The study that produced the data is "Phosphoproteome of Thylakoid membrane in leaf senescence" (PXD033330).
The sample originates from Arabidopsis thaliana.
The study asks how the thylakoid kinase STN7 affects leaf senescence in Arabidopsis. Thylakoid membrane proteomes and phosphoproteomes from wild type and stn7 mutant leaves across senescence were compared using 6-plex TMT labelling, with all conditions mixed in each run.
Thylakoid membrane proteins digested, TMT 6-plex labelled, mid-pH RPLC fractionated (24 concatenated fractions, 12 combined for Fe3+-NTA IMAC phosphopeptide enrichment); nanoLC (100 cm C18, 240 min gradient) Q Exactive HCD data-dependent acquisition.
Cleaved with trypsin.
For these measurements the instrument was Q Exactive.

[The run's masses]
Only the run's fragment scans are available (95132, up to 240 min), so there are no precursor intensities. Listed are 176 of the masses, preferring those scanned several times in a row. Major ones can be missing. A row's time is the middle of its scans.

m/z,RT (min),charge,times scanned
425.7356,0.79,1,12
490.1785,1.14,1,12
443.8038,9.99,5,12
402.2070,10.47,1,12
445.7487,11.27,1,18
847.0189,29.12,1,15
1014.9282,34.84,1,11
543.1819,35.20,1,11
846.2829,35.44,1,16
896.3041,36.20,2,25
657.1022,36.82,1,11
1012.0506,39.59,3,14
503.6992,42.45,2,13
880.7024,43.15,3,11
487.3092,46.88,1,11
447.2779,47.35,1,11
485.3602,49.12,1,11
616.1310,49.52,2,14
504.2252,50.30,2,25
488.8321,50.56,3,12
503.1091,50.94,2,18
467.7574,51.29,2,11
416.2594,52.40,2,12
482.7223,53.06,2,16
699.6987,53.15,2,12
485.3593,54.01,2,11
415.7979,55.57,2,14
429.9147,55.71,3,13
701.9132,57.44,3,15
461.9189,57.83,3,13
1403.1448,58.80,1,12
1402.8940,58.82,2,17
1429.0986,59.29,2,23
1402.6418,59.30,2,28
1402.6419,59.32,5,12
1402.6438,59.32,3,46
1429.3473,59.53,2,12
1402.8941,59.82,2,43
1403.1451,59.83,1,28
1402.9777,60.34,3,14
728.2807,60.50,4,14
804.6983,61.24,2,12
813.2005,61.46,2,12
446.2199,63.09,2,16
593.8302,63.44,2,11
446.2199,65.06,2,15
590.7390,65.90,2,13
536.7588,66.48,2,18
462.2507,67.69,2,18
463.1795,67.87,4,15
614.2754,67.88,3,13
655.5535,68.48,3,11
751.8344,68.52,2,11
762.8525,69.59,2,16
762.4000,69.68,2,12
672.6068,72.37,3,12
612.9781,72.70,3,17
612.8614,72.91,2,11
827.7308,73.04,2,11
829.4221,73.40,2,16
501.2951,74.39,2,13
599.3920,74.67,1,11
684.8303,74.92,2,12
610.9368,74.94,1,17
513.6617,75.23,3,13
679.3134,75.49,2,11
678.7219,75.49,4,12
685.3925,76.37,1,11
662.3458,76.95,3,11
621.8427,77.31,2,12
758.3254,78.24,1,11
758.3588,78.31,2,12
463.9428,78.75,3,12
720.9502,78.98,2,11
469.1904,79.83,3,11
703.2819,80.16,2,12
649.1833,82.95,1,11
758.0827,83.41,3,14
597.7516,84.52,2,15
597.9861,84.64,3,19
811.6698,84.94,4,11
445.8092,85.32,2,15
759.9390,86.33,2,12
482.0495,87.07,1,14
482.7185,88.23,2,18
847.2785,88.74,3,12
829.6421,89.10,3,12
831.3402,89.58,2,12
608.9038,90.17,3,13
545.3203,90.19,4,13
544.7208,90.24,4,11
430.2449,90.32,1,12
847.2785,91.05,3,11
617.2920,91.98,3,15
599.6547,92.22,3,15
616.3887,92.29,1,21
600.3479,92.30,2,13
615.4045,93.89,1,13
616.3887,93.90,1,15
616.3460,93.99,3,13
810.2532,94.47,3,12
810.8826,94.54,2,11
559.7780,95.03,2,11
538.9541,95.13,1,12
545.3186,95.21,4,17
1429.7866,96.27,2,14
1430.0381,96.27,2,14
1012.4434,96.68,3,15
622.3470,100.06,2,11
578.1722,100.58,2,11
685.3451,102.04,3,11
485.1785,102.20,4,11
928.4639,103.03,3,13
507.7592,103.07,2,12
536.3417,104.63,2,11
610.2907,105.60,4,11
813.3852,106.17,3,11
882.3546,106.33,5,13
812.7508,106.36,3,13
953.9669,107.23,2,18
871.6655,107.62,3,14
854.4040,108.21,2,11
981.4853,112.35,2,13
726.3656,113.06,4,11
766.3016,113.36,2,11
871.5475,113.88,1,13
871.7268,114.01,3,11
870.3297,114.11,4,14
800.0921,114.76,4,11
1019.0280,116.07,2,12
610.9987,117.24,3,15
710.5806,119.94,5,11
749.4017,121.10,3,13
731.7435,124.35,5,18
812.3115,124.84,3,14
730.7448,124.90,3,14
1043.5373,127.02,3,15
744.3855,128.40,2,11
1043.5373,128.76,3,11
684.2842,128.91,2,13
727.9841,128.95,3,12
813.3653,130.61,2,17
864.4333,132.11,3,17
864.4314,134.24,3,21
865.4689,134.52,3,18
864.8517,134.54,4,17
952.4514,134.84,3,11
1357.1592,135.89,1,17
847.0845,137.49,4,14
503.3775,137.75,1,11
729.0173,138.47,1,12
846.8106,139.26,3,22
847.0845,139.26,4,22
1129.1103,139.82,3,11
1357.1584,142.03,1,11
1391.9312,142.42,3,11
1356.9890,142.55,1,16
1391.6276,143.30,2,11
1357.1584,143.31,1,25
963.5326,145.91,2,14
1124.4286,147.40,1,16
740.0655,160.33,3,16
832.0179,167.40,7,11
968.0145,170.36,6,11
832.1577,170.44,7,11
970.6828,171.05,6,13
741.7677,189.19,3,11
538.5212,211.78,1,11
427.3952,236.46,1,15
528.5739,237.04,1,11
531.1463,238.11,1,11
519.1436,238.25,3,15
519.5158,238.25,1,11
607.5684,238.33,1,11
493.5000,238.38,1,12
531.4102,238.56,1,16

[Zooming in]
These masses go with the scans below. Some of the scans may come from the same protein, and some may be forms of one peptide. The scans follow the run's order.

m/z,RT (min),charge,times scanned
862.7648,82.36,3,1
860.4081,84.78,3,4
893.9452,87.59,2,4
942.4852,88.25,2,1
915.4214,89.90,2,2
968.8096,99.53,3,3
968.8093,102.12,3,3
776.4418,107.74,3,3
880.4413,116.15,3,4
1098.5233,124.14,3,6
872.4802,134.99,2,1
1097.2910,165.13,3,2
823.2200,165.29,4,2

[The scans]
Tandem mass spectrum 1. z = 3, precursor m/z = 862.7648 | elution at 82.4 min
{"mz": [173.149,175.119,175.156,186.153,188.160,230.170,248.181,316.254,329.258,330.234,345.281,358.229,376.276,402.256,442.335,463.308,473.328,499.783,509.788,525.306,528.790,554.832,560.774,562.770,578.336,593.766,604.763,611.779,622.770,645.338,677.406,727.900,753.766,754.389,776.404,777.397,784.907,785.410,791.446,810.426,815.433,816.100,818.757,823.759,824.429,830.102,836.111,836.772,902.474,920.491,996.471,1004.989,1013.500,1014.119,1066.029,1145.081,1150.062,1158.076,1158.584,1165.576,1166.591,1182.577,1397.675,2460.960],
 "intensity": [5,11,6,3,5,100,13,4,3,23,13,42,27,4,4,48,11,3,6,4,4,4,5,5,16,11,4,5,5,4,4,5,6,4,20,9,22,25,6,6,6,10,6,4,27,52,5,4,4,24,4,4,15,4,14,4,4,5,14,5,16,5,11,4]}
What each peak is: y(1) +K(tmt) at 376.276 | y(2) +S at 463.308 | y(3) +D at 578.336 | y(4) +V at 677.406 | y(5) +N at 791.446 | y(6) +E at 920.491 | y(8) +FD at 1182.577 | y(10) +NT at 1397.675 | y(11)++ +R at 777.397 | b(1) +(tmt)-Q at 358.229 | b(15)++ at 1004.989 | y(6)-H2O at 902.474 | b(12)-H3PO4++ at 784.907 | b(15)-NH3++ at 996.471 | b(16)-H3PO4++ at 1013.500 | a(1) at 330.234 | prec-H3PO4+++ at 830.102 | whole tag at 230.170 | b(12)-H3PO4++ isotope at 785.410
Peptide candidates:
#1 (tmt)-QPS(ph)RPASRNTFDENVDSK(tmt)	tentative, 55%
#2 (tmt)-QPSRPAS(ph)RNTFDENVDSK(tmt)	speculative, 30%
#3 (tmt)-QPSRPASRNT(ph)FDENVDSK(tmt)	speculative, 10%
The fragments leave the site open.
Protein: Pumilio homolog 2 (APUM2, Q9ZW06)

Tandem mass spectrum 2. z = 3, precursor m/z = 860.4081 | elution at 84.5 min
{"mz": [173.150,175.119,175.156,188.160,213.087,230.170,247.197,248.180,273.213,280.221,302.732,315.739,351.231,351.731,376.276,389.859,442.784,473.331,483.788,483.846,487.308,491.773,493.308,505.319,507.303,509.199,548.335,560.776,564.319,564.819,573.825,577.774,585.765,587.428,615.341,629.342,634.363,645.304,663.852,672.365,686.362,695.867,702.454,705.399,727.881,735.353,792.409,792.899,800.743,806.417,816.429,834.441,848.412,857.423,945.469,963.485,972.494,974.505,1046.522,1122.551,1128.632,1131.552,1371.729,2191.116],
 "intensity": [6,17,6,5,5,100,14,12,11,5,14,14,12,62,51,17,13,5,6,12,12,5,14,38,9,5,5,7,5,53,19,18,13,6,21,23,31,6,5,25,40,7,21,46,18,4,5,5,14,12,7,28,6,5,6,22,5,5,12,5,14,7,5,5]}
What each peak is: y(1) +K(tmt) at 376.276 | y(2) +E at 505.319 | y(3) +E at 634.363 | y(4) +A at 705.399 | y(5) +E at 834.441 | y(6) +E at 963.485 | b(1) +(tmt)-K(tmt) at 587.428 | b(2) +D at 702.454 | b(2)++ at 351.731 | b(4)++ +LS(ph) at 491.773 | b(8)++ at 735.353 | y(2)-H2O at 487.308 | y(5)-H2O at 816.429 | y(6)-H2O at 945.469 | y(7)-CH4SO at 1046.522 | b(4)-H3PO4++ at 442.784 | b(5)-H3PO4++ at 507.303 | b(6)-H3PO4 at 1128.632 | b(6)-H3PO4++ at 564.819 | b(7)-H3PO4++ at 629.342 | b(8)-H3PO4 at 1371.729 | b(8)-H3PO4++ at 686.362 | whole tag at 230.170
Peptide candidates:
#1 (tmt)-K(tmt)DLS(ph)EDENM(ox)EEAEEK(tmt)	firm, 99%
Protein: LOW protein: zinc finger CCCH domain protein (MYN8.5, Q9LV05)

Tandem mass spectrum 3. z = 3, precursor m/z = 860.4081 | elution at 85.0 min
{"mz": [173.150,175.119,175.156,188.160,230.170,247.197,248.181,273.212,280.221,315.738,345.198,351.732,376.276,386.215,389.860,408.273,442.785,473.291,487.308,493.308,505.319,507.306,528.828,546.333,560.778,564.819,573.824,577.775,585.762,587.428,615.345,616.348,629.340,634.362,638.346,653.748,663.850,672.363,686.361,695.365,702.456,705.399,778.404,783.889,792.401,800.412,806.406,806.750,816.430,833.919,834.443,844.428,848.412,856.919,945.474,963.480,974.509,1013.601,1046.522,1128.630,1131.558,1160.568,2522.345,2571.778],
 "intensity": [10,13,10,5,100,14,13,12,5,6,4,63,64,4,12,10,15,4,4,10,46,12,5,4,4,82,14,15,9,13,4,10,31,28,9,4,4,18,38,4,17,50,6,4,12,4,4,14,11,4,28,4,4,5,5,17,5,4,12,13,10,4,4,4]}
Same precursor as scan 2. Shared peaks include scan 2's b(2), b(2)++, y(1), y(2), y(3), y(4), y(5) and y(6).
What each peak is: y(1) +K(tmt) at 376.276 | y(2) +E at 505.319 | y(3) +E at 634.362 | y(4) +A at 705.399 | y(5) +E at 834.443 | y(6) +E at 963.480 | b(1) +(tmt)-K(tmt) at 587.428 | b(2) +D at 702.456 | b(2)++ at 351.732 | b(3)++ +L at 408.273 | y(2)-H2O at 487.308 | y(3)-H2O at 616.348 | y(5)-H2O at 816.430 | y(6)-H2O at 945.474 | y(7)-CH4SO at 1046.522 | y(8)-CH4SO at 1160.568 | b(4)-H3PO4++ at 442.785 | b(5)-H3PO4 at 1013.601 | b(5)-H3PO4++ at 507.306 | b(6)-H3PO4 at 1128.630 | b(6)-H3PO4++ at 564.819 | b(7)-H3PO4++ at 629.340 | b(8)-H3PO4++ at 686.361 | whole tag at 230.170
Peptide candidates:
#1 (tmt)-K(tmt)DLS(ph)EDENM(ox)EEAEEK(tmt)	firm, 99%
Protein: LOW protein: zinc finger CCCH domain protein (MYN8.5, Q9LV05)

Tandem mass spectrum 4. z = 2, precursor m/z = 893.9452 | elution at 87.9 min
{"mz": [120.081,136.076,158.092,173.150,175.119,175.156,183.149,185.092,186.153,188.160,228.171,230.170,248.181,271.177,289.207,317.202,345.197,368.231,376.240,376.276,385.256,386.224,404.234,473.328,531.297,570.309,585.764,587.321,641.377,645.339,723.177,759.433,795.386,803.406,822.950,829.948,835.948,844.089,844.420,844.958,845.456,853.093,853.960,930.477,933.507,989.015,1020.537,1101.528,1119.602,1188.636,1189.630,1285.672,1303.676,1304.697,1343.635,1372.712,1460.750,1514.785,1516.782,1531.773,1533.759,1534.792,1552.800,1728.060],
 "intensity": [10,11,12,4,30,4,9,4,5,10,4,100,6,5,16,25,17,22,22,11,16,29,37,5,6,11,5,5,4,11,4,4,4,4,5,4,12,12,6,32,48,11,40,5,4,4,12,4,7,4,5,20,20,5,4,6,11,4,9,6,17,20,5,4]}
What each peak is: y(1) +R at 175.119 | y(3) +PL at 385.256 | y(7) at 759.433 | y(9) +SS at 933.507 | y(10) +S at 1020.537 | y(11) +V at 1119.602 | b(1) +(tmt)-S at 317.202 | b(2) +S at 404.234 | y(1)-NH3 at 158.092 | y(2)-NH3 at 271.177 | y(3)-NH3 at 368.231 | y(13)-H3PO4 at 1285.672 | y(14)-H3PO4 at 1372.712 | b(2)-H2O at 386.224 | b(4)-H3PO4 at 570.309 | b(8)-H3PO4 at 930.477 | b(14)-H3PO4 at 1514.785 | a(1) at 289.207 | a(2) at 376.240 | prec-H3PO4++ at 844.958 | whole tag at 230.170 | prec-H3PO4++ isotope at 845.456
Peptide candidates:
#1 (tmt)-SSPS(ph)VSSSVSSTPLR	good, 90%
#2 (tmt)-SS(ph)PSVSSSVSSTPLR	speculative, 10%
The fragments leave the site open.
Protein: CDPK-related kinase 1 (CRK1, O80673)

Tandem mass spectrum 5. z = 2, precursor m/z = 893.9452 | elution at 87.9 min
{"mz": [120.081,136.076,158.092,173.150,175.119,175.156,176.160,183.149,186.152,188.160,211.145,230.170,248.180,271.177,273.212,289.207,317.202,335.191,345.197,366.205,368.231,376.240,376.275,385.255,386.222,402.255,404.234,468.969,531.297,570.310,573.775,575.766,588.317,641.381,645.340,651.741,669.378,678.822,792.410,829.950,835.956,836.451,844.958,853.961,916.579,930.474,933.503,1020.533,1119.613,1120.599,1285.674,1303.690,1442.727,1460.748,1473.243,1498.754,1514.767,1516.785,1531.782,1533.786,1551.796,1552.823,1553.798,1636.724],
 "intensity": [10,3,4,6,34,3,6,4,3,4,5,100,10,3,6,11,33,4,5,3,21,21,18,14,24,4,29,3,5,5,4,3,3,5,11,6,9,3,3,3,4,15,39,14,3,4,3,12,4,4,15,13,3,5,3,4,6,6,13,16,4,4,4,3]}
Same precursor as scan 4 and at about the same time. Recurring here: scan 4's b(1), b(2), y(1), y(3), y(9) and y(10).
What each peak is: y(1) +R at 175.119 | y(3) +PL at 385.255 | y(9) at 933.503 | y(10) +S at 1020.533 | b(1) +(tmt)-S at 317.202 | b(2) +S at 404.234 | y(1)-NH3 at 158.092 | y(2)-NH3 at 271.177 | y(3)-NH3 at 368.231 | y(13)-H3PO4 at 1285.674 | b(2)-H2O at 386.222 | b(4)-H3PO4 at 570.310 | b(5)-H3PO4 at 669.378 | b(8)-H3PO4 at 930.474 | a(1) at 289.207 | a(2) at 376.240 | prec-H3PO4++ at 844.958 | internal-PL-CO at 183.149 | internal-PL at 211.145 | whole tag at 230.170
Peptide candidates:
#1 (tmt)-SSPS(ph)VSSSVSSTPLR	tentative, 60%
#2 (tmt)-SS(ph)PSVSSSVSSTPLR	speculative, 35%
The fragments leave the site open.
Protein: CDPK-related kinase 1 (CRK1, O80673)

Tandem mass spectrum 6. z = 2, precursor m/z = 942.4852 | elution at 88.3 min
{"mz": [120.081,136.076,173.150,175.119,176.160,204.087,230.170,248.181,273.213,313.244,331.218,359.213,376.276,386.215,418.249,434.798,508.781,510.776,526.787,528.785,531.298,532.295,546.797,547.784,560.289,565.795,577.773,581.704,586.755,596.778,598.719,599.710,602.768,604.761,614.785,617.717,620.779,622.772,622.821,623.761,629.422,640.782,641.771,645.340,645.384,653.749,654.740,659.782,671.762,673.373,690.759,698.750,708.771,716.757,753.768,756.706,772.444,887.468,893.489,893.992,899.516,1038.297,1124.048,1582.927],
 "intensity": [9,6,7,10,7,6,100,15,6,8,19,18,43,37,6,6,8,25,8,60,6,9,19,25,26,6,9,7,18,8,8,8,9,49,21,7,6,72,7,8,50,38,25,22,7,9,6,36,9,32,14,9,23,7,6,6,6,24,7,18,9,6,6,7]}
What each peak is: y(1) +K(tmt) at 376.276 | y(4) +PGV at 629.422 | b(1) +(tmt)-E at 359.213 | b(3) +SN at 560.289 | b(4) +I at 673.373 | b(5) +V at 772.444 | b(6) +D at 887.468 | y(8)-H3PO4 at 899.516 | a(1) at 331.218 | a(2) at 418.249 | a(3) at 532.295 | prec-H3PO4++ at 893.489 | whole tag at 230.170
Peptide candidates:
#1 (tmt)-ESNIVDGSGS(ph)PGVK(tmt)	fair, 70%
#2 (tmt)-ESNIVDGS(ph)GSPGVK(tmt)	speculative, 25%
The fragments leave the site open.
Protein: Protein transport protein SEC16A homolog (MAG5, Q9FGK9)

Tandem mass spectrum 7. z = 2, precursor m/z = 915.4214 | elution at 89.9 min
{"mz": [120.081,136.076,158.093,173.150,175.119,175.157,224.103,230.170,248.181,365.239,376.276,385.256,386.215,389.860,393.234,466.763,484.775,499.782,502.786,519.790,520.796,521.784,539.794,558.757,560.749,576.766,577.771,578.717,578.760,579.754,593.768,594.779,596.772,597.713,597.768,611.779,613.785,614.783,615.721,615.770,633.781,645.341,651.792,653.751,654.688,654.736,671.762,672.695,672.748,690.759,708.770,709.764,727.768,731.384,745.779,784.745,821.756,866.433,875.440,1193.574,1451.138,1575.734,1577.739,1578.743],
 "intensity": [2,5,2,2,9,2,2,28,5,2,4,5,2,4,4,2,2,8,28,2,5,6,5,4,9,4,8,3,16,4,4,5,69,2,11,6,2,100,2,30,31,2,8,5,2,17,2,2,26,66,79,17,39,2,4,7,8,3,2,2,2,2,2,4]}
What each peak is: y(1) +R at 175.119 | y(3) +PI at 385.256 | b(1) +(tmt)-Y at 393.234 | y(1)-NH3 at 158.093 | y(7)-H3PO4 at 731.384 | a(1) at 365.239 | prec-H3PO4++ at 866.433 | imm. Y at 136.076 | whole tag at 230.170
Peptide candidates:
#1 (tmt)-YQSTYEGYGS(ph)PIR	fair, 65%
#2 (tmt)-YQS(ph)TYEGYGSPIR	speculative, 10%
#3 (tmt)-YQSTY(ph)EGYGSPIR	speculative, 10%
#4 (tmt)-YQST(ph)YEGYGSPIR	speculative, 5%
The fragments leave the site open.
Protein: SH3 domain-containing protein (TASH3, F4IL68)

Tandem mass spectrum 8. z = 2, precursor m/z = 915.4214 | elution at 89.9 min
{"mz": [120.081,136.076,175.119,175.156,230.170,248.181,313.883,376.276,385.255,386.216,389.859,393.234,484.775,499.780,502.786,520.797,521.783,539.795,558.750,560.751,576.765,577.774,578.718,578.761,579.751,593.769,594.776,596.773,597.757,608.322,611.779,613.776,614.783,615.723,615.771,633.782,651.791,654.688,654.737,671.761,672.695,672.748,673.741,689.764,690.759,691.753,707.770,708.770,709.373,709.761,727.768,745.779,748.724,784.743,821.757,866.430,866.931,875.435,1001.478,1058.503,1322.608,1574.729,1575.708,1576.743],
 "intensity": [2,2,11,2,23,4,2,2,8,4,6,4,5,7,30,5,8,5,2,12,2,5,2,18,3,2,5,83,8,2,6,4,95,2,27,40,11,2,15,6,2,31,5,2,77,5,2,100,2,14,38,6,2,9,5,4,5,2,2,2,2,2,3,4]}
What each peak is: y(1) +R at 175.119 | y(3) +PI at 385.255 | b(1) +(tmt)-Y at 393.234 | b(3) +QS at 608.322 | b(4) +T at 709.373 | b(6) +YE at 1001.478 | b(7) +G at 1058.503 | prec-H3PO4++ at 866.430 | imm. Y at 136.076 | whole tag at 230.170 | prec-H3PO4++ isotope at 866.931
Peptide candidates:
#1 (tmt)-YQSTYEGYGS(ph)PIR	fair, 80%
#2 (tmt)-YQSTYEGY(ph)GSPIR	speculative, 10%
The fragments leave the site open.
Protein: SH3 domain-containing protein (TASH3, F4IL68)

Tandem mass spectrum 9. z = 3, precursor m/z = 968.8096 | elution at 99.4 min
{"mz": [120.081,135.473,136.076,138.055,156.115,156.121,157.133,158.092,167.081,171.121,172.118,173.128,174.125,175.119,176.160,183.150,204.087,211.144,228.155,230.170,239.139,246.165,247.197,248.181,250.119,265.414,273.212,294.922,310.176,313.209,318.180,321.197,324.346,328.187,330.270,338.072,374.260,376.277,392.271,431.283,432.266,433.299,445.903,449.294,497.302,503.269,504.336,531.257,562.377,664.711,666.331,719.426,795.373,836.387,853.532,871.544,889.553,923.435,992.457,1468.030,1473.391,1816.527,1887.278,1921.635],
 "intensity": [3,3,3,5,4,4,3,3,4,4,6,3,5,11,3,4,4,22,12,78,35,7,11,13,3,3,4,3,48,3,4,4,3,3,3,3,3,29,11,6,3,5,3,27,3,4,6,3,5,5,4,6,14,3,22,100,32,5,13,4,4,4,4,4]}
What each peak is: y(1) +K(tmt) at 376.277 | y(2) +Q at 504.336 | y(4) +NT at 719.426 | b(3) +(tmt)-GES at 503.269 | b(4) +Y at 666.331 | b(5) +E at 795.373 | b(6) +Q at 923.435 | b(7)-H3PO4 at 992.457 | imm. Y at 136.076 | whole tag at 230.170
Peptide candidates:
#1 (tmt)-GESYEQS(ph)PITGGGSIGEGGINTQK(tmt)	fair, 80%
#2 (tmt)-GESYEQSPITGGGS(ph)IGEGGINTQK(tmt)	speculative, 5%
The fragments leave the site open.
Protein: Paired amphipathic helix protein Sin3-like 2 (SNL2, Q9LFQ3)

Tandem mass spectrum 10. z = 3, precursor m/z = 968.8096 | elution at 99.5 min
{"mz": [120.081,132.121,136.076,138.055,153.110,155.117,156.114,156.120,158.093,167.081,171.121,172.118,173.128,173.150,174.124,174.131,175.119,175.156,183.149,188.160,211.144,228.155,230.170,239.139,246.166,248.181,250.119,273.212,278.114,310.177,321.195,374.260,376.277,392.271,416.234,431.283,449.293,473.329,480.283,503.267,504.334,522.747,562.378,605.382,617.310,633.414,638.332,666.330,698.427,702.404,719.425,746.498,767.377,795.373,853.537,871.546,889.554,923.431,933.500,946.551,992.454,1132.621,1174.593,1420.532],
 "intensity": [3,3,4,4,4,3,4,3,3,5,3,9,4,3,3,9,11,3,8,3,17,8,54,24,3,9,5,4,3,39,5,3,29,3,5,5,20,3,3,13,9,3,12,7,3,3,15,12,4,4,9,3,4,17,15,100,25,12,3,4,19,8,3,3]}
What each peak is: y(1) +K(tmt) at 376.277 | y(2) +Q at 504.334 | y(3) +T at 605.382 | y(4) +N at 719.425 | y(7) +GGI at 946.551 | y(9) +GE at 1132.621 | b(2) +(tmt)-GE at 416.234 | b(3) +S at 503.267 | b(4) +Y at 666.330 | b(5) +E at 795.373 | b(6) +Q at 923.431 | y(4)-NH3 at 702.404 | b(7)-H3PO4 at 992.454 | a(4) at 638.332 | a(5) at 767.377 | imm. Y at 136.076 | whole tag at 230.170
Peptide candidates:
#1 (tmt)-GESYEQS(ph)PITGGGSIGEGGINTQK(tmt)	good, 85%
#2 (tmt)-GESYEQSPITGGGS(ph)IGEGGINTQK(tmt)	speculative, 5%
#3 (tmt)-GESYEQSPIT(ph)GGGSIGEGGINTQK(tmt)	speculative, 5%
The fragments leave the site open.
Protein: Paired amphipathic helix protein Sin3-like 2 (SNL2, Q9LFQ3)

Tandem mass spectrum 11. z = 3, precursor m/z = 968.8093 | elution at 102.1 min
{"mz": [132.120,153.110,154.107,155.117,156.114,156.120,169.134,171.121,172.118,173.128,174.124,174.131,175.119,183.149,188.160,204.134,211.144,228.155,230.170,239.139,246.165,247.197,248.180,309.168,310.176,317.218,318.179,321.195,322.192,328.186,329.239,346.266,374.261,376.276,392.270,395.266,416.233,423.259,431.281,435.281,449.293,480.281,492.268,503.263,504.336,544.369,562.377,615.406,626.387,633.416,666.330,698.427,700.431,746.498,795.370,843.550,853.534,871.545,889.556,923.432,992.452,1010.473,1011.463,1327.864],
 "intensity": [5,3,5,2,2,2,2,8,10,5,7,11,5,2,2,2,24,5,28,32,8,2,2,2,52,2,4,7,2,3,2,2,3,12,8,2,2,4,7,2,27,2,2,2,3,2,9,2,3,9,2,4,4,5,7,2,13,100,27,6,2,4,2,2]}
The same precursor as scan 10, but 3 min later. A modification may sit on another residue here, which would move the fragments between the two sites. Recurring here: that scan's b(2), b(3), b(4), b(5), b(6), y(1) and y(2).
What each peak is: y(1) +K(tmt) at 376.276 | y(2) +Q at 504.336 | b(2) +(tmt)-GE at 416.233 | b(3) +S at 503.263 | b(4) +Y at 666.330 | b(5) +E at 795.370 | b(6) +Q at 923.432 | b(7) +S at 1010.473 | b(7)-H2O at 992.452 | whole tag at 230.170
Peptide candidates:
#1 (tmt)-GESYEQSPITGGGSIGEGGINT(ph)QK(tmt)	tentative, 55%
#2 (tmt)-GESYEQSPITGGGS(ph)IGEGGINTQK(tmt)	speculative, 15%
#3 (tmt)-GESYEQSPIT(ph)GGGSIGEGGINTQK(tmt)	speculative, 10%
#4 (tmt)-GESYEQS(ph)PITGGGSIGEGGINTQK(tmt)	speculative, 5%
The fragments leave the site open.
Protein: Paired amphipathic helix protein Sin3-like 2 (SNL2, Q9LFQ3)

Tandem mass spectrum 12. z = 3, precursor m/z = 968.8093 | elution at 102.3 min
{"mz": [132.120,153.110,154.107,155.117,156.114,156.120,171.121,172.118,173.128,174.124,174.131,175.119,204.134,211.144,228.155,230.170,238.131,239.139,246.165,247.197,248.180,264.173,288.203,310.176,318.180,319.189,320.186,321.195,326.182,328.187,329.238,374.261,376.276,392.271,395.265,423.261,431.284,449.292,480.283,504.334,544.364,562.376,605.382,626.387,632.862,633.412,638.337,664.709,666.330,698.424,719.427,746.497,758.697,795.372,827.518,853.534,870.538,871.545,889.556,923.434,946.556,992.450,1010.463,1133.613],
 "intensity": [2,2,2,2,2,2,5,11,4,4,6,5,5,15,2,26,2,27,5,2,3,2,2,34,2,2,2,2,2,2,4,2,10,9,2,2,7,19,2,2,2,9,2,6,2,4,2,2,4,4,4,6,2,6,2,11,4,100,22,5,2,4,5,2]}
The same precursor as scan 10, but 3 min later. A modification may sit on another residue here, which would move the fragments between the two sites. The peaks in common include scan 10's b(4), b(5), b(6), y(1), y(2), y(3), y(4) and y(7).
What each peak is: y(1) +K(tmt) at 376.276 | y(2) +Q at 504.334 | y(3) +T at 605.382 | y(4) +N at 719.427 | y(7) +GGI at 946.556 | b(4) at 666.330 | b(5) +E at 795.372 | b(6) +Q at 923.434 | b(7) +S at 1010.463 | b(7)-H2O at 992.450 | a(4) at 638.337 | whole tag at 230.170
Peptide candidates:
#1 (tmt)-GESYEQSPITGGGS(ph)IGEGGINTQK(tmt)	tentative, 55%
#2 (tmt)-GESYEQSPIT(ph)GGGSIGEGGINTQK(tmt)	speculative, 30%
#3 (tmt)-GESYEQS(ph)PITGGGSIGEGGINTQK(tmt)	speculative, 5%
The fragments leave the site open.
Protein: Paired amphipathic helix protein Sin3-like 2 (SNL2, Q9LFQ3)

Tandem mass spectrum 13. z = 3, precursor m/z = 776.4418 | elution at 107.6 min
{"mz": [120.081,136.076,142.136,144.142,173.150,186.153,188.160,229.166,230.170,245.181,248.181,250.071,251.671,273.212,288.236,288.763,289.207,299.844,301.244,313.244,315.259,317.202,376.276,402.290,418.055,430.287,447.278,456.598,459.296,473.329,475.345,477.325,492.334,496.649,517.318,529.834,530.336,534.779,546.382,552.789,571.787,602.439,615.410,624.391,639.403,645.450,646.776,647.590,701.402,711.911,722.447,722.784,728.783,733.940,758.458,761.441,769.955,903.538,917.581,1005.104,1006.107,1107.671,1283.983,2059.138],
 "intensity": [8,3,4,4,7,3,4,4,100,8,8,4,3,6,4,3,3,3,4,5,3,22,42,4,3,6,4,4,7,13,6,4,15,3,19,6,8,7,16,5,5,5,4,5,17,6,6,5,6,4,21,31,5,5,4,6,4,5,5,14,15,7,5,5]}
What each peak is: y(1) +K(tmt) at 376.276 | y(2) +V at 475.345 | y(3) +A at 546.382 | y(4) +V at 645.450 | b(1) +(tmt)-S at 317.202 | b(2) +L at 430.287 | b(3) +S at 517.318 | b(5) +PS at 701.402 | b(6)++ +K(tmt) at 529.834 | a(1) at 289.207 | a(2) at 402.290 | internal-PSK(tmt)P at 639.403 | whole tag at 230.170 | b(6)++ isotope at 530.336
Peptide candidates:
#1 (tmt)-SLSPSK(tmt)PGS(ph)GM(ox)VVAVK(tmt)	firm, 98%
Protein: Probable serine/threonine-protein kinase PBL18 (PBL18, Q5XF79)

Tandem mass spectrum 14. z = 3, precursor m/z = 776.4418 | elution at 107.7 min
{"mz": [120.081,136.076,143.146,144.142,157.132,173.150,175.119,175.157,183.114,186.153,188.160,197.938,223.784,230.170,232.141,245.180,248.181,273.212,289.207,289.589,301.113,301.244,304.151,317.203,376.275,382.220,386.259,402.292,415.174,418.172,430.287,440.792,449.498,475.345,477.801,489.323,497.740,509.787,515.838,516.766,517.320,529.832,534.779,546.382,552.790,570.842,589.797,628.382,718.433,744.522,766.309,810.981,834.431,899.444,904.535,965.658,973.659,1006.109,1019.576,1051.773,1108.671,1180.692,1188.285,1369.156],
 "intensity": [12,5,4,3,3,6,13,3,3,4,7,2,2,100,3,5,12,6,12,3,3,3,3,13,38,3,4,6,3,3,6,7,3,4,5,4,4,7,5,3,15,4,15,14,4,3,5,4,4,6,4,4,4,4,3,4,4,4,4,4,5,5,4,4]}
Same precursor as scan 13 and at about the same time. Recurring here: scan 13's b(1), b(2), b(3), b(6)++, y(1), y(2) and y(3).
What each peak is: y(1) +K(tmt) at 376.275 | y(2) +V at 475.345 | y(3) +A at 546.382 | y(5) +VV at 744.522 | b(1) +(tmt)-S at 317.203 | b(2) +L at 430.287 | b(3) +S at 517.320 | b(6)++ +PSK(tmt) at 529.832 | a(1) at 289.207 | a(2) at 402.292 | a(3) at 489.323 | whole tag at 230.170
Peptide candidates:
#1 (tmt)-SLSPSK(tmt)PGS(ph)GM(ox)VVAVK(tmt)	good, 95%
Protein: Probable serine/threonine-protein kinase PBL18 (PBL18, Q5XF79)

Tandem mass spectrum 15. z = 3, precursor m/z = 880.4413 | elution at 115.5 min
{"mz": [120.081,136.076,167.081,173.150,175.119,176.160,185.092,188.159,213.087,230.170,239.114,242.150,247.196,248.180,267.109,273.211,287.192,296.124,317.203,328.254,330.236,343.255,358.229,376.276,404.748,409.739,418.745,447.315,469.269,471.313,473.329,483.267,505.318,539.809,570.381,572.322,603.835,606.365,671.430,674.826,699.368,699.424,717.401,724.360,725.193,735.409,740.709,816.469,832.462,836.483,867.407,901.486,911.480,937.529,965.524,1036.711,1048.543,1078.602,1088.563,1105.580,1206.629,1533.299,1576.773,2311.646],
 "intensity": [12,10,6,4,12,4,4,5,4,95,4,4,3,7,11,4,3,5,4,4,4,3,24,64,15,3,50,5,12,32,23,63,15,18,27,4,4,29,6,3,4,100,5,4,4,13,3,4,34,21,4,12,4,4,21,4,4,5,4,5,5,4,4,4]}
What each peak is: y(1) +K(tmt) at 376.276 | y(2) +E at 505.318 | y(3) +T at 606.365 | y(4) +E at 735.409 | y(5) +P at 832.462 | b(1) +(tmt)-Q at 358.229 | b(2) +I at 471.313 | b(3) +V at 570.381 | b(4) +E at 699.424 | b(5) +H at 836.483 | b(5)++ at 418.745 | b(6) +E at 965.524 | b(6)++ at 483.267 | b(7) +L at 1078.602 | b(7)++ at 539.809 | b(8)++ +Q at 603.835 | y(4)-H2O at 717.401 | y(6)-H3PO4 at 901.486 | y(7)-H3PO4 at 1048.543 | y(8)-H3PO4 at 1105.580 | y(9)-H3PO4 at 1206.629 | b(5)-H2O++ at 409.739 | a(1) at 330.236 | a(4) at 671.430 | a(6) at 937.529 | internal-EH-CO at 239.114 | internal-LQ at 242.150 | internal-EH at 267.109 | imm. F at 120.081 | whole tag at 230.170
Peptide candidates:
#1 (tmt)-QIVEHELQETGFS(ph)PETEK(tmt)	firm, 99%
Protein: Probable metal-nicotianamine transporter YSL5 (YSL5, Q9LUN2)

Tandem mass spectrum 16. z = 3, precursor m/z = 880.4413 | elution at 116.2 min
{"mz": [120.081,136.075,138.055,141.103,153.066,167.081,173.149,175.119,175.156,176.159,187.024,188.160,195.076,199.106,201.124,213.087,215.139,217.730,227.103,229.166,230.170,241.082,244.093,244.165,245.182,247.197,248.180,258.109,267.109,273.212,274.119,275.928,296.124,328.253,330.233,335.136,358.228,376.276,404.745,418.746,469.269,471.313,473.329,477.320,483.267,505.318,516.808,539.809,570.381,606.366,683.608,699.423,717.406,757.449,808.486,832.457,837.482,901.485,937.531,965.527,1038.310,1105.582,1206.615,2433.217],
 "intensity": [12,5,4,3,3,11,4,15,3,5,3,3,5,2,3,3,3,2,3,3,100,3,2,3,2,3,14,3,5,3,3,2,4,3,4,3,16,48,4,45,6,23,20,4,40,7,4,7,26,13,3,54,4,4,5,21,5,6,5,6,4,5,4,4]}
Same precursor as scan 15. Recurring here: scan 15's b(5)++, b(6), b(6)++, b(7)++, y(1), y(2), y(3) and y(5).
What each peak is: y(1) +K(tmt) at 376.276 | y(2) +E at 505.318 | y(3) +T at 606.366 | y(5) +PE at 832.457 | b(1) +(tmt)-Q at 358.228 | b(2) +I at 471.313 | b(3) +V at 570.381 | b(4) +E at 699.423 | b(5)++ +H at 418.746 | b(6) +E at 965.527 | b(6)++ at 483.267 | b(7)++ +L at 539.809 | y(6)-H3PO4 at 901.485 | y(8)-H3PO4 at 1105.582 | y(9)-H3PO4 at 1206.615 | a(1) at 330.233 | a(6) at 937.531 | internal-PE-CO at 199.106 | internal-PE at 227.103 | internal-QE at 258.109 | internal-EH at 267.109 | imm. F at 120.081 | whole tag at 230.170
Peptide candidates:
#1 (tmt)-QIVEHELQETGFS(ph)PETEK(tmt)	firm, 98%
Protein: Probable metal-nicotianamine transporter YSL5 (YSL5, Q9LUN2)

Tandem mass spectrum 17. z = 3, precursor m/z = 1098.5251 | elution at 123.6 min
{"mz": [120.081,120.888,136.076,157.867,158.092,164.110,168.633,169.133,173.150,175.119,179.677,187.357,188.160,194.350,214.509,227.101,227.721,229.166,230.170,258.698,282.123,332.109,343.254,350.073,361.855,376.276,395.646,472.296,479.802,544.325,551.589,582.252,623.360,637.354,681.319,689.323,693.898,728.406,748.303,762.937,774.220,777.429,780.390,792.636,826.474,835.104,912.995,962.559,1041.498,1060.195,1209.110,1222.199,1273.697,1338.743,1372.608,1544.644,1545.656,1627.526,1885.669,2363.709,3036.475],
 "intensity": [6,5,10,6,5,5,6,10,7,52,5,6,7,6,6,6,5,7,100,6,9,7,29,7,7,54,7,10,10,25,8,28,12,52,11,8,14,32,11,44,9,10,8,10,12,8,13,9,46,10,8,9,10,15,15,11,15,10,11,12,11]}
What each peak is: y(1) +R at 175.119 | y(4) +YED at 582.252 | y(5) +V at 681.319 | y(6) +V at 780.390 | y(8) +NF at 1041.498 | y(11) +SED at 1372.608 | y(13) +GD at 1544.644 | b(1) +(tmt)-I at 343.254 | b(2) +E at 472.296 | b(4)++ +K(tmt)E at 479.802 | b(5)++ +E at 544.325 | b(7) +GE at 1273.697 | b(7)++ at 637.354 | b(8)++ +L at 693.898 | y(1)-NH3 at 158.092 | b(9)-H3PO4++ at 728.406 | b(11)-H3PO4++ at 826.474 | internal-DSE at 332.109 | imm. F at 120.081 | imm. Y at 136.076 | whole tag at 230.170 | y(13) isotope at 1545.656
Peptide candidates:
#1 (tmt)-IEK(tmt)EEGELS(ph)PVGDSEDNFVVYEDR	firm, 99%
Protein: Paired amphipathic helix protein Sin3-like 2 (SNL2, Q9LFQ3)

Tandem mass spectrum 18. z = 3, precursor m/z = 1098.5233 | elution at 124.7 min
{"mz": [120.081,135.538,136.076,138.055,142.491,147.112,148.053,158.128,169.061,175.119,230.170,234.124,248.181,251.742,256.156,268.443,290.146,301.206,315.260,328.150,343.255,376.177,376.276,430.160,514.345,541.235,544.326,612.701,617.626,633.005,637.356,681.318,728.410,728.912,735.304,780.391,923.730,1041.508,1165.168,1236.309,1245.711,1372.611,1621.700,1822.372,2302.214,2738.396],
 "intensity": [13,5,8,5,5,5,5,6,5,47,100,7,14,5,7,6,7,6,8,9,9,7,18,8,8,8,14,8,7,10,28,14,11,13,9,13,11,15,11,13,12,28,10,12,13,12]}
Same precursor as scan 17. The peaks in common include that scan's b(1), b(5)++, b(7)++, y(1), y(5), y(6), y(8) and y(11).
What each peak is: y(1) +R at 175.119 | y(2) +D at 290.146 | y(5) +VYE at 681.318 | y(6) +V at 780.391 | y(8) +NF at 1041.508 | y(11) +SED at 1372.611 | b(1) +(tmt)-I at 343.255 | b(5)++ at 544.326 | b(7)++ +GE at 637.356 | y(12)-H2O++ at 735.304 | b(9)-H3PO4++ at 728.410 | a(1) at 315.260 | imm. F at 120.081 | imm. Y at 136.076 | whole tag at 230.170 | b(9)-H3PO4++ isotope at 728.912
Peptide candidates:
#1 (tmt)-IEK(tmt)EEGELS(ph)PVGDSEDNFVVYEDR	good, 90%
Protein: Paired amphipathic helix protein Sin3-like 2 (SNL2, Q9LFQ3)

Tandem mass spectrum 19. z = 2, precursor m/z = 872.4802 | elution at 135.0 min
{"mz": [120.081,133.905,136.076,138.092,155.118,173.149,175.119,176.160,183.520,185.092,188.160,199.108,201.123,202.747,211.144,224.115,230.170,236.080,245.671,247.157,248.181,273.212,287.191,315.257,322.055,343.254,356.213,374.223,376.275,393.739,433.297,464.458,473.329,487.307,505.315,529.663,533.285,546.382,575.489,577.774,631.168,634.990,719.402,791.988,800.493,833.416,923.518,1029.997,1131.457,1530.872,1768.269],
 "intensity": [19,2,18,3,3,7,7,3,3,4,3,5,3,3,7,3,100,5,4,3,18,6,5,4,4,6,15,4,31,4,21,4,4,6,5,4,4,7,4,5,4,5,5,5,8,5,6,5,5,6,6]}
What each peak is: y(1) +K(tmt) at 376.275 | y(2) +G at 433.297 | y(3) +I at 546.382 | b(1) +(tmt)-G at 287.191 | b(2) +S at 374.223 | b(3) +L at 487.307 | b(2)-H2O at 356.213 | whole tag at 230.170
Peptide candidates:
#1 (tmt)-GSLGS(ph)LNM(ox)IIGK(tmt)	firm, 99%
Protein: bZIP transcription factor 68 (BZIP68, Q84LG2)

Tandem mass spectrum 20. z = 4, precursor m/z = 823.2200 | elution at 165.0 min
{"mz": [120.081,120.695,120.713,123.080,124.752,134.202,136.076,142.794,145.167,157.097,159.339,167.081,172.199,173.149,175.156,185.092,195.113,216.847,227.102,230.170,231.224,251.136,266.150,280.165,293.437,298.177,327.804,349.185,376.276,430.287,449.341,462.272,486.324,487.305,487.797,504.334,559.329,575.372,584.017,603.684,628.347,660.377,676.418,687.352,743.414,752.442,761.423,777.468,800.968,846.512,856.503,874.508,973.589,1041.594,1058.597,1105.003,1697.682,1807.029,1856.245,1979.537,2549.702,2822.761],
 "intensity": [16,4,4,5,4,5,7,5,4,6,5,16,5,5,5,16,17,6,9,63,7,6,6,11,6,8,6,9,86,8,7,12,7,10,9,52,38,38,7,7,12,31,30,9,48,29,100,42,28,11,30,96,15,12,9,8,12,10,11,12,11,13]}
What each peak is: y(1) +K(tmt) at 376.276 | y(2) +Q at 504.334 | y(3) +A at 575.372 | y(4) +T at 676.418 | y(5) +T at 777.468 | y(7) +PV at 973.589 | b(2) +(tmt)-SI at 430.287 | b(3) +E at 559.329 | b(4) +T at 660.377 | b(5) +T at 761.423 | b(6) +I at 874.508 | b(8) +PS at 1058.597 | y(2)-H2O at 486.324 | y(13)-H3PO4++ at 752.442 | y(14)-H3PO4++ at 800.968 | b(5)-H2O at 743.414 | b(6)-H2O at 856.503 | a(6) at 846.512 | internal-PS-CO at 157.097 | internal-PS-H2O at 167.081 | internal-PS at 185.092 | internal-PP at 195.113 | internal-IPS-H2O at 280.165 | internal-IPS at 298.177 | internal-PPPG at 349.185 | internal-PPGPL at 462.272 | whole tag at 230.170
Peptide candidates:
#1 (tmt)-SIETTIPSIILPPPPPGPLS(ph)PVTTAQK(tmt)	firm, 99%
Protein: hypothetical protein (At3g58600, A0A384KZ18)

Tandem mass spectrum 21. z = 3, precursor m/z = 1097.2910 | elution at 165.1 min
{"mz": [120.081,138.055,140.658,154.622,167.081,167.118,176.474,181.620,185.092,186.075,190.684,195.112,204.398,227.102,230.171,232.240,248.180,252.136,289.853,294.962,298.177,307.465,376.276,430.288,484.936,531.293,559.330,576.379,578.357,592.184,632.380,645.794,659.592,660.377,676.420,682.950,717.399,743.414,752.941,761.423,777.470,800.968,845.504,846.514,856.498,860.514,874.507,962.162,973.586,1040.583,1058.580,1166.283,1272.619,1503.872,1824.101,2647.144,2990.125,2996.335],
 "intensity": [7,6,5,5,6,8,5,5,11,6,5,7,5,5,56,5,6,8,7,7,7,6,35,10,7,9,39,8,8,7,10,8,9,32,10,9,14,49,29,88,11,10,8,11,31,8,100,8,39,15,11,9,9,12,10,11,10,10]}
Same neutral mass as scan 20, at another charge and at about the same time. Shared peaks include that scan's b(3), b(4), b(5), b(6), y(1), y(4), y(5) and y(7).
What each peak is: y(1) +K(tmt) at 376.276 | y(4) +TAQ at 676.420 | y(5) +T at 777.470 | y(7) +PV at 973.586 | b(2) +(tmt)-SI at 430.288 | b(3) +E at 559.330 | b(4) +T at 660.377 | b(5) +T at 761.423 | b(6) +I at 874.507 | y(9)-H3PO4++ at 578.357 | y(13)-H3PO4 at 1503.872 | y(14)-H3PO4++ at 800.968 | b(5)-H2O at 743.414 | b(6)-H2O at 856.498 | b(8)-H2O at 1040.583 | a(4) at 632.380 | a(6) at 846.514 | internal-PS-H2O at 167.081 | internal-PP-CO at 167.118 | internal-PS at 185.092 | internal-PP at 195.112 | internal-PPG at 252.136 | internal-IPS at 298.177 | whole tag at 230.171
Peptide candidates:
#1 (tmt)-SIETTIPSIILPPPPPGPLS(ph)PVTTAQK(tmt)	firm, 98%
Protein: hypothetical protein (At3g58600, A0A384KZ18)

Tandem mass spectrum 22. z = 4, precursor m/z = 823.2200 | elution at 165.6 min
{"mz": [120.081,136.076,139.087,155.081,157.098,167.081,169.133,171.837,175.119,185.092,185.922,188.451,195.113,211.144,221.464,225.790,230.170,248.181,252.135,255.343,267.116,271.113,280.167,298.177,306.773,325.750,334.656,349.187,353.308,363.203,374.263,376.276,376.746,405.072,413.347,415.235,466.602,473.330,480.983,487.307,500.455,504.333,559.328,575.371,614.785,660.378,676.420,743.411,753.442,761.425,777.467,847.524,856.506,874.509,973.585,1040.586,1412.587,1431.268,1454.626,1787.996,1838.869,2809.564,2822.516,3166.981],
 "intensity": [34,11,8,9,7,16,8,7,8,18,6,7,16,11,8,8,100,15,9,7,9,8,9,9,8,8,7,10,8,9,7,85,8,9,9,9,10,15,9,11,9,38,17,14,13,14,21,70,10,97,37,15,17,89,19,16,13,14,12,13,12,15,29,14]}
The same precursor as scan 20. A modification may sit on another residue here, which would move the fragments between the two sites. The peaks in common include that scan's b(5), b(6), y(1), y(2), y(3), y(4), y(5) and y(7).
What each peak is: y(1) +K(tmt) at 376.276 | y(2) +Q at 504.333 | y(3) +A at 575.371 | y(4) +T at 676.420 | y(5) +T at 777.467 | y(7) +PV at 973.585 | b(3) +(tmt)-SIE at 559.328 | b(4) +T at 660.378 | b(5) +T at 761.425 | b(6) +I at 874.509 | b(5)-H2O at 743.411 | b(6)-H2O at 856.506 | b(8)-H3PO4 at 1040.586 | internal-PG at 155.081 | internal-SP-CO at 157.098 | internal-SP-H2O at 167.081 | internal-SP at 185.092 | internal-PP at 195.113 | internal-IP at 211.144 | internal-PPG at 252.135 | internal-PLS-H2O at 280.167 | internal-PLS at 298.177 | internal-PPPG at 349.187 | whole tag at 230.170
Peptide candidates:
#1 (tmt)-SIETTIPS(ph)IILPPPPPGPLSPVTTAQK(tmt)	fair, 75%
#2 (tmt)-SIETTIPSIILPPPPPGPLS(ph)PVTTAQK(tmt)	speculative, 15%
The fragments leave the site open.
Protein: hypothetical protein (At3g58600, A0A384KZ18)

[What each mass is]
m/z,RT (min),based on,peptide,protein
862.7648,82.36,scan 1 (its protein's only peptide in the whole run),(tmt)-QPS(ph)RPASRNTFDENVDSK(tmt) (site uncertain),APUM2 (rests on one peptide)
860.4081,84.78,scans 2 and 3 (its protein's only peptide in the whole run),(tmt)-K(tmt)DLS(ph)EDENM(ox)EEAEEK(tmt),MYN8.5 (rests on one peptide)
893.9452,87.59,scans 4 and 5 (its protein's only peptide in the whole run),(tmt)-SSPS(ph)VSSSVSSTPLR (site uncertain),CRK1 (rests on one peptide)
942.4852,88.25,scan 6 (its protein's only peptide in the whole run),(tmt)-ESNIVDGSGS(ph)PGVK(tmt) (site uncertain),MAG5 (rests on one peptide)
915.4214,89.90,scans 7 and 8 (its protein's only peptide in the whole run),(tmt)-YQSTYEGYGS(ph)PIR (site uncertain),TASH3 (rests on one peptide)
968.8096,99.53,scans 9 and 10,(tmt)-GESYEQS(ph)PITGGGSIGEGGINTQK(tmt) (site uncertain),SNL2
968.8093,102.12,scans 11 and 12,(tmt)-GESYEQSPITGGGSIGEGGINT(ph)QK(tmt) (site uncertain),SNL2
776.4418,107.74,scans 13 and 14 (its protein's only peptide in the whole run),(tmt)-SLSPSK(tmt)PGS(ph)GM(ox)VVAVK(tmt),PBL18 (rests on one peptide)
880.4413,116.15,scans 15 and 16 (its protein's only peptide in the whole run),(tmt)-QIVEHELQETGFS(ph)PETEK(tmt),YSL5 (rests on one peptide)
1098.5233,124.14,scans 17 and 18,(tmt)-IEK(tmt)EEGELS(ph)PVGDSEDNFVVYEDR,SNL2
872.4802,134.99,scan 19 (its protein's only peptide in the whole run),(tmt)-GSLGS(ph)LNM(ox)IIGK(tmt),BZIP68 (rests on one peptide)
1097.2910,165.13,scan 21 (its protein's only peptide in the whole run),(tmt)-SIETTIPSIILPPPPPGPLS(ph)PVTTAQK(tmt),hypothetical protein (A0A384KZ18) (rests on one peptide)
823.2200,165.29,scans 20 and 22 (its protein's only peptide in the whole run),(tmt)-SIETTIPSIILPPPPPGPLS(ph)PVTTAQK(tmt),hypothetical protein (A0A384KZ18) (rests on one peptide)

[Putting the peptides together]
- Scans 9, 10, 11, 12, 17 and 18: 2 peptides of Paired amphipathic helix protein Sin3-like 2 (SNL2, Q9LFQ3). These scans cover residues 24-47 and 931-954 of its 1367 residues.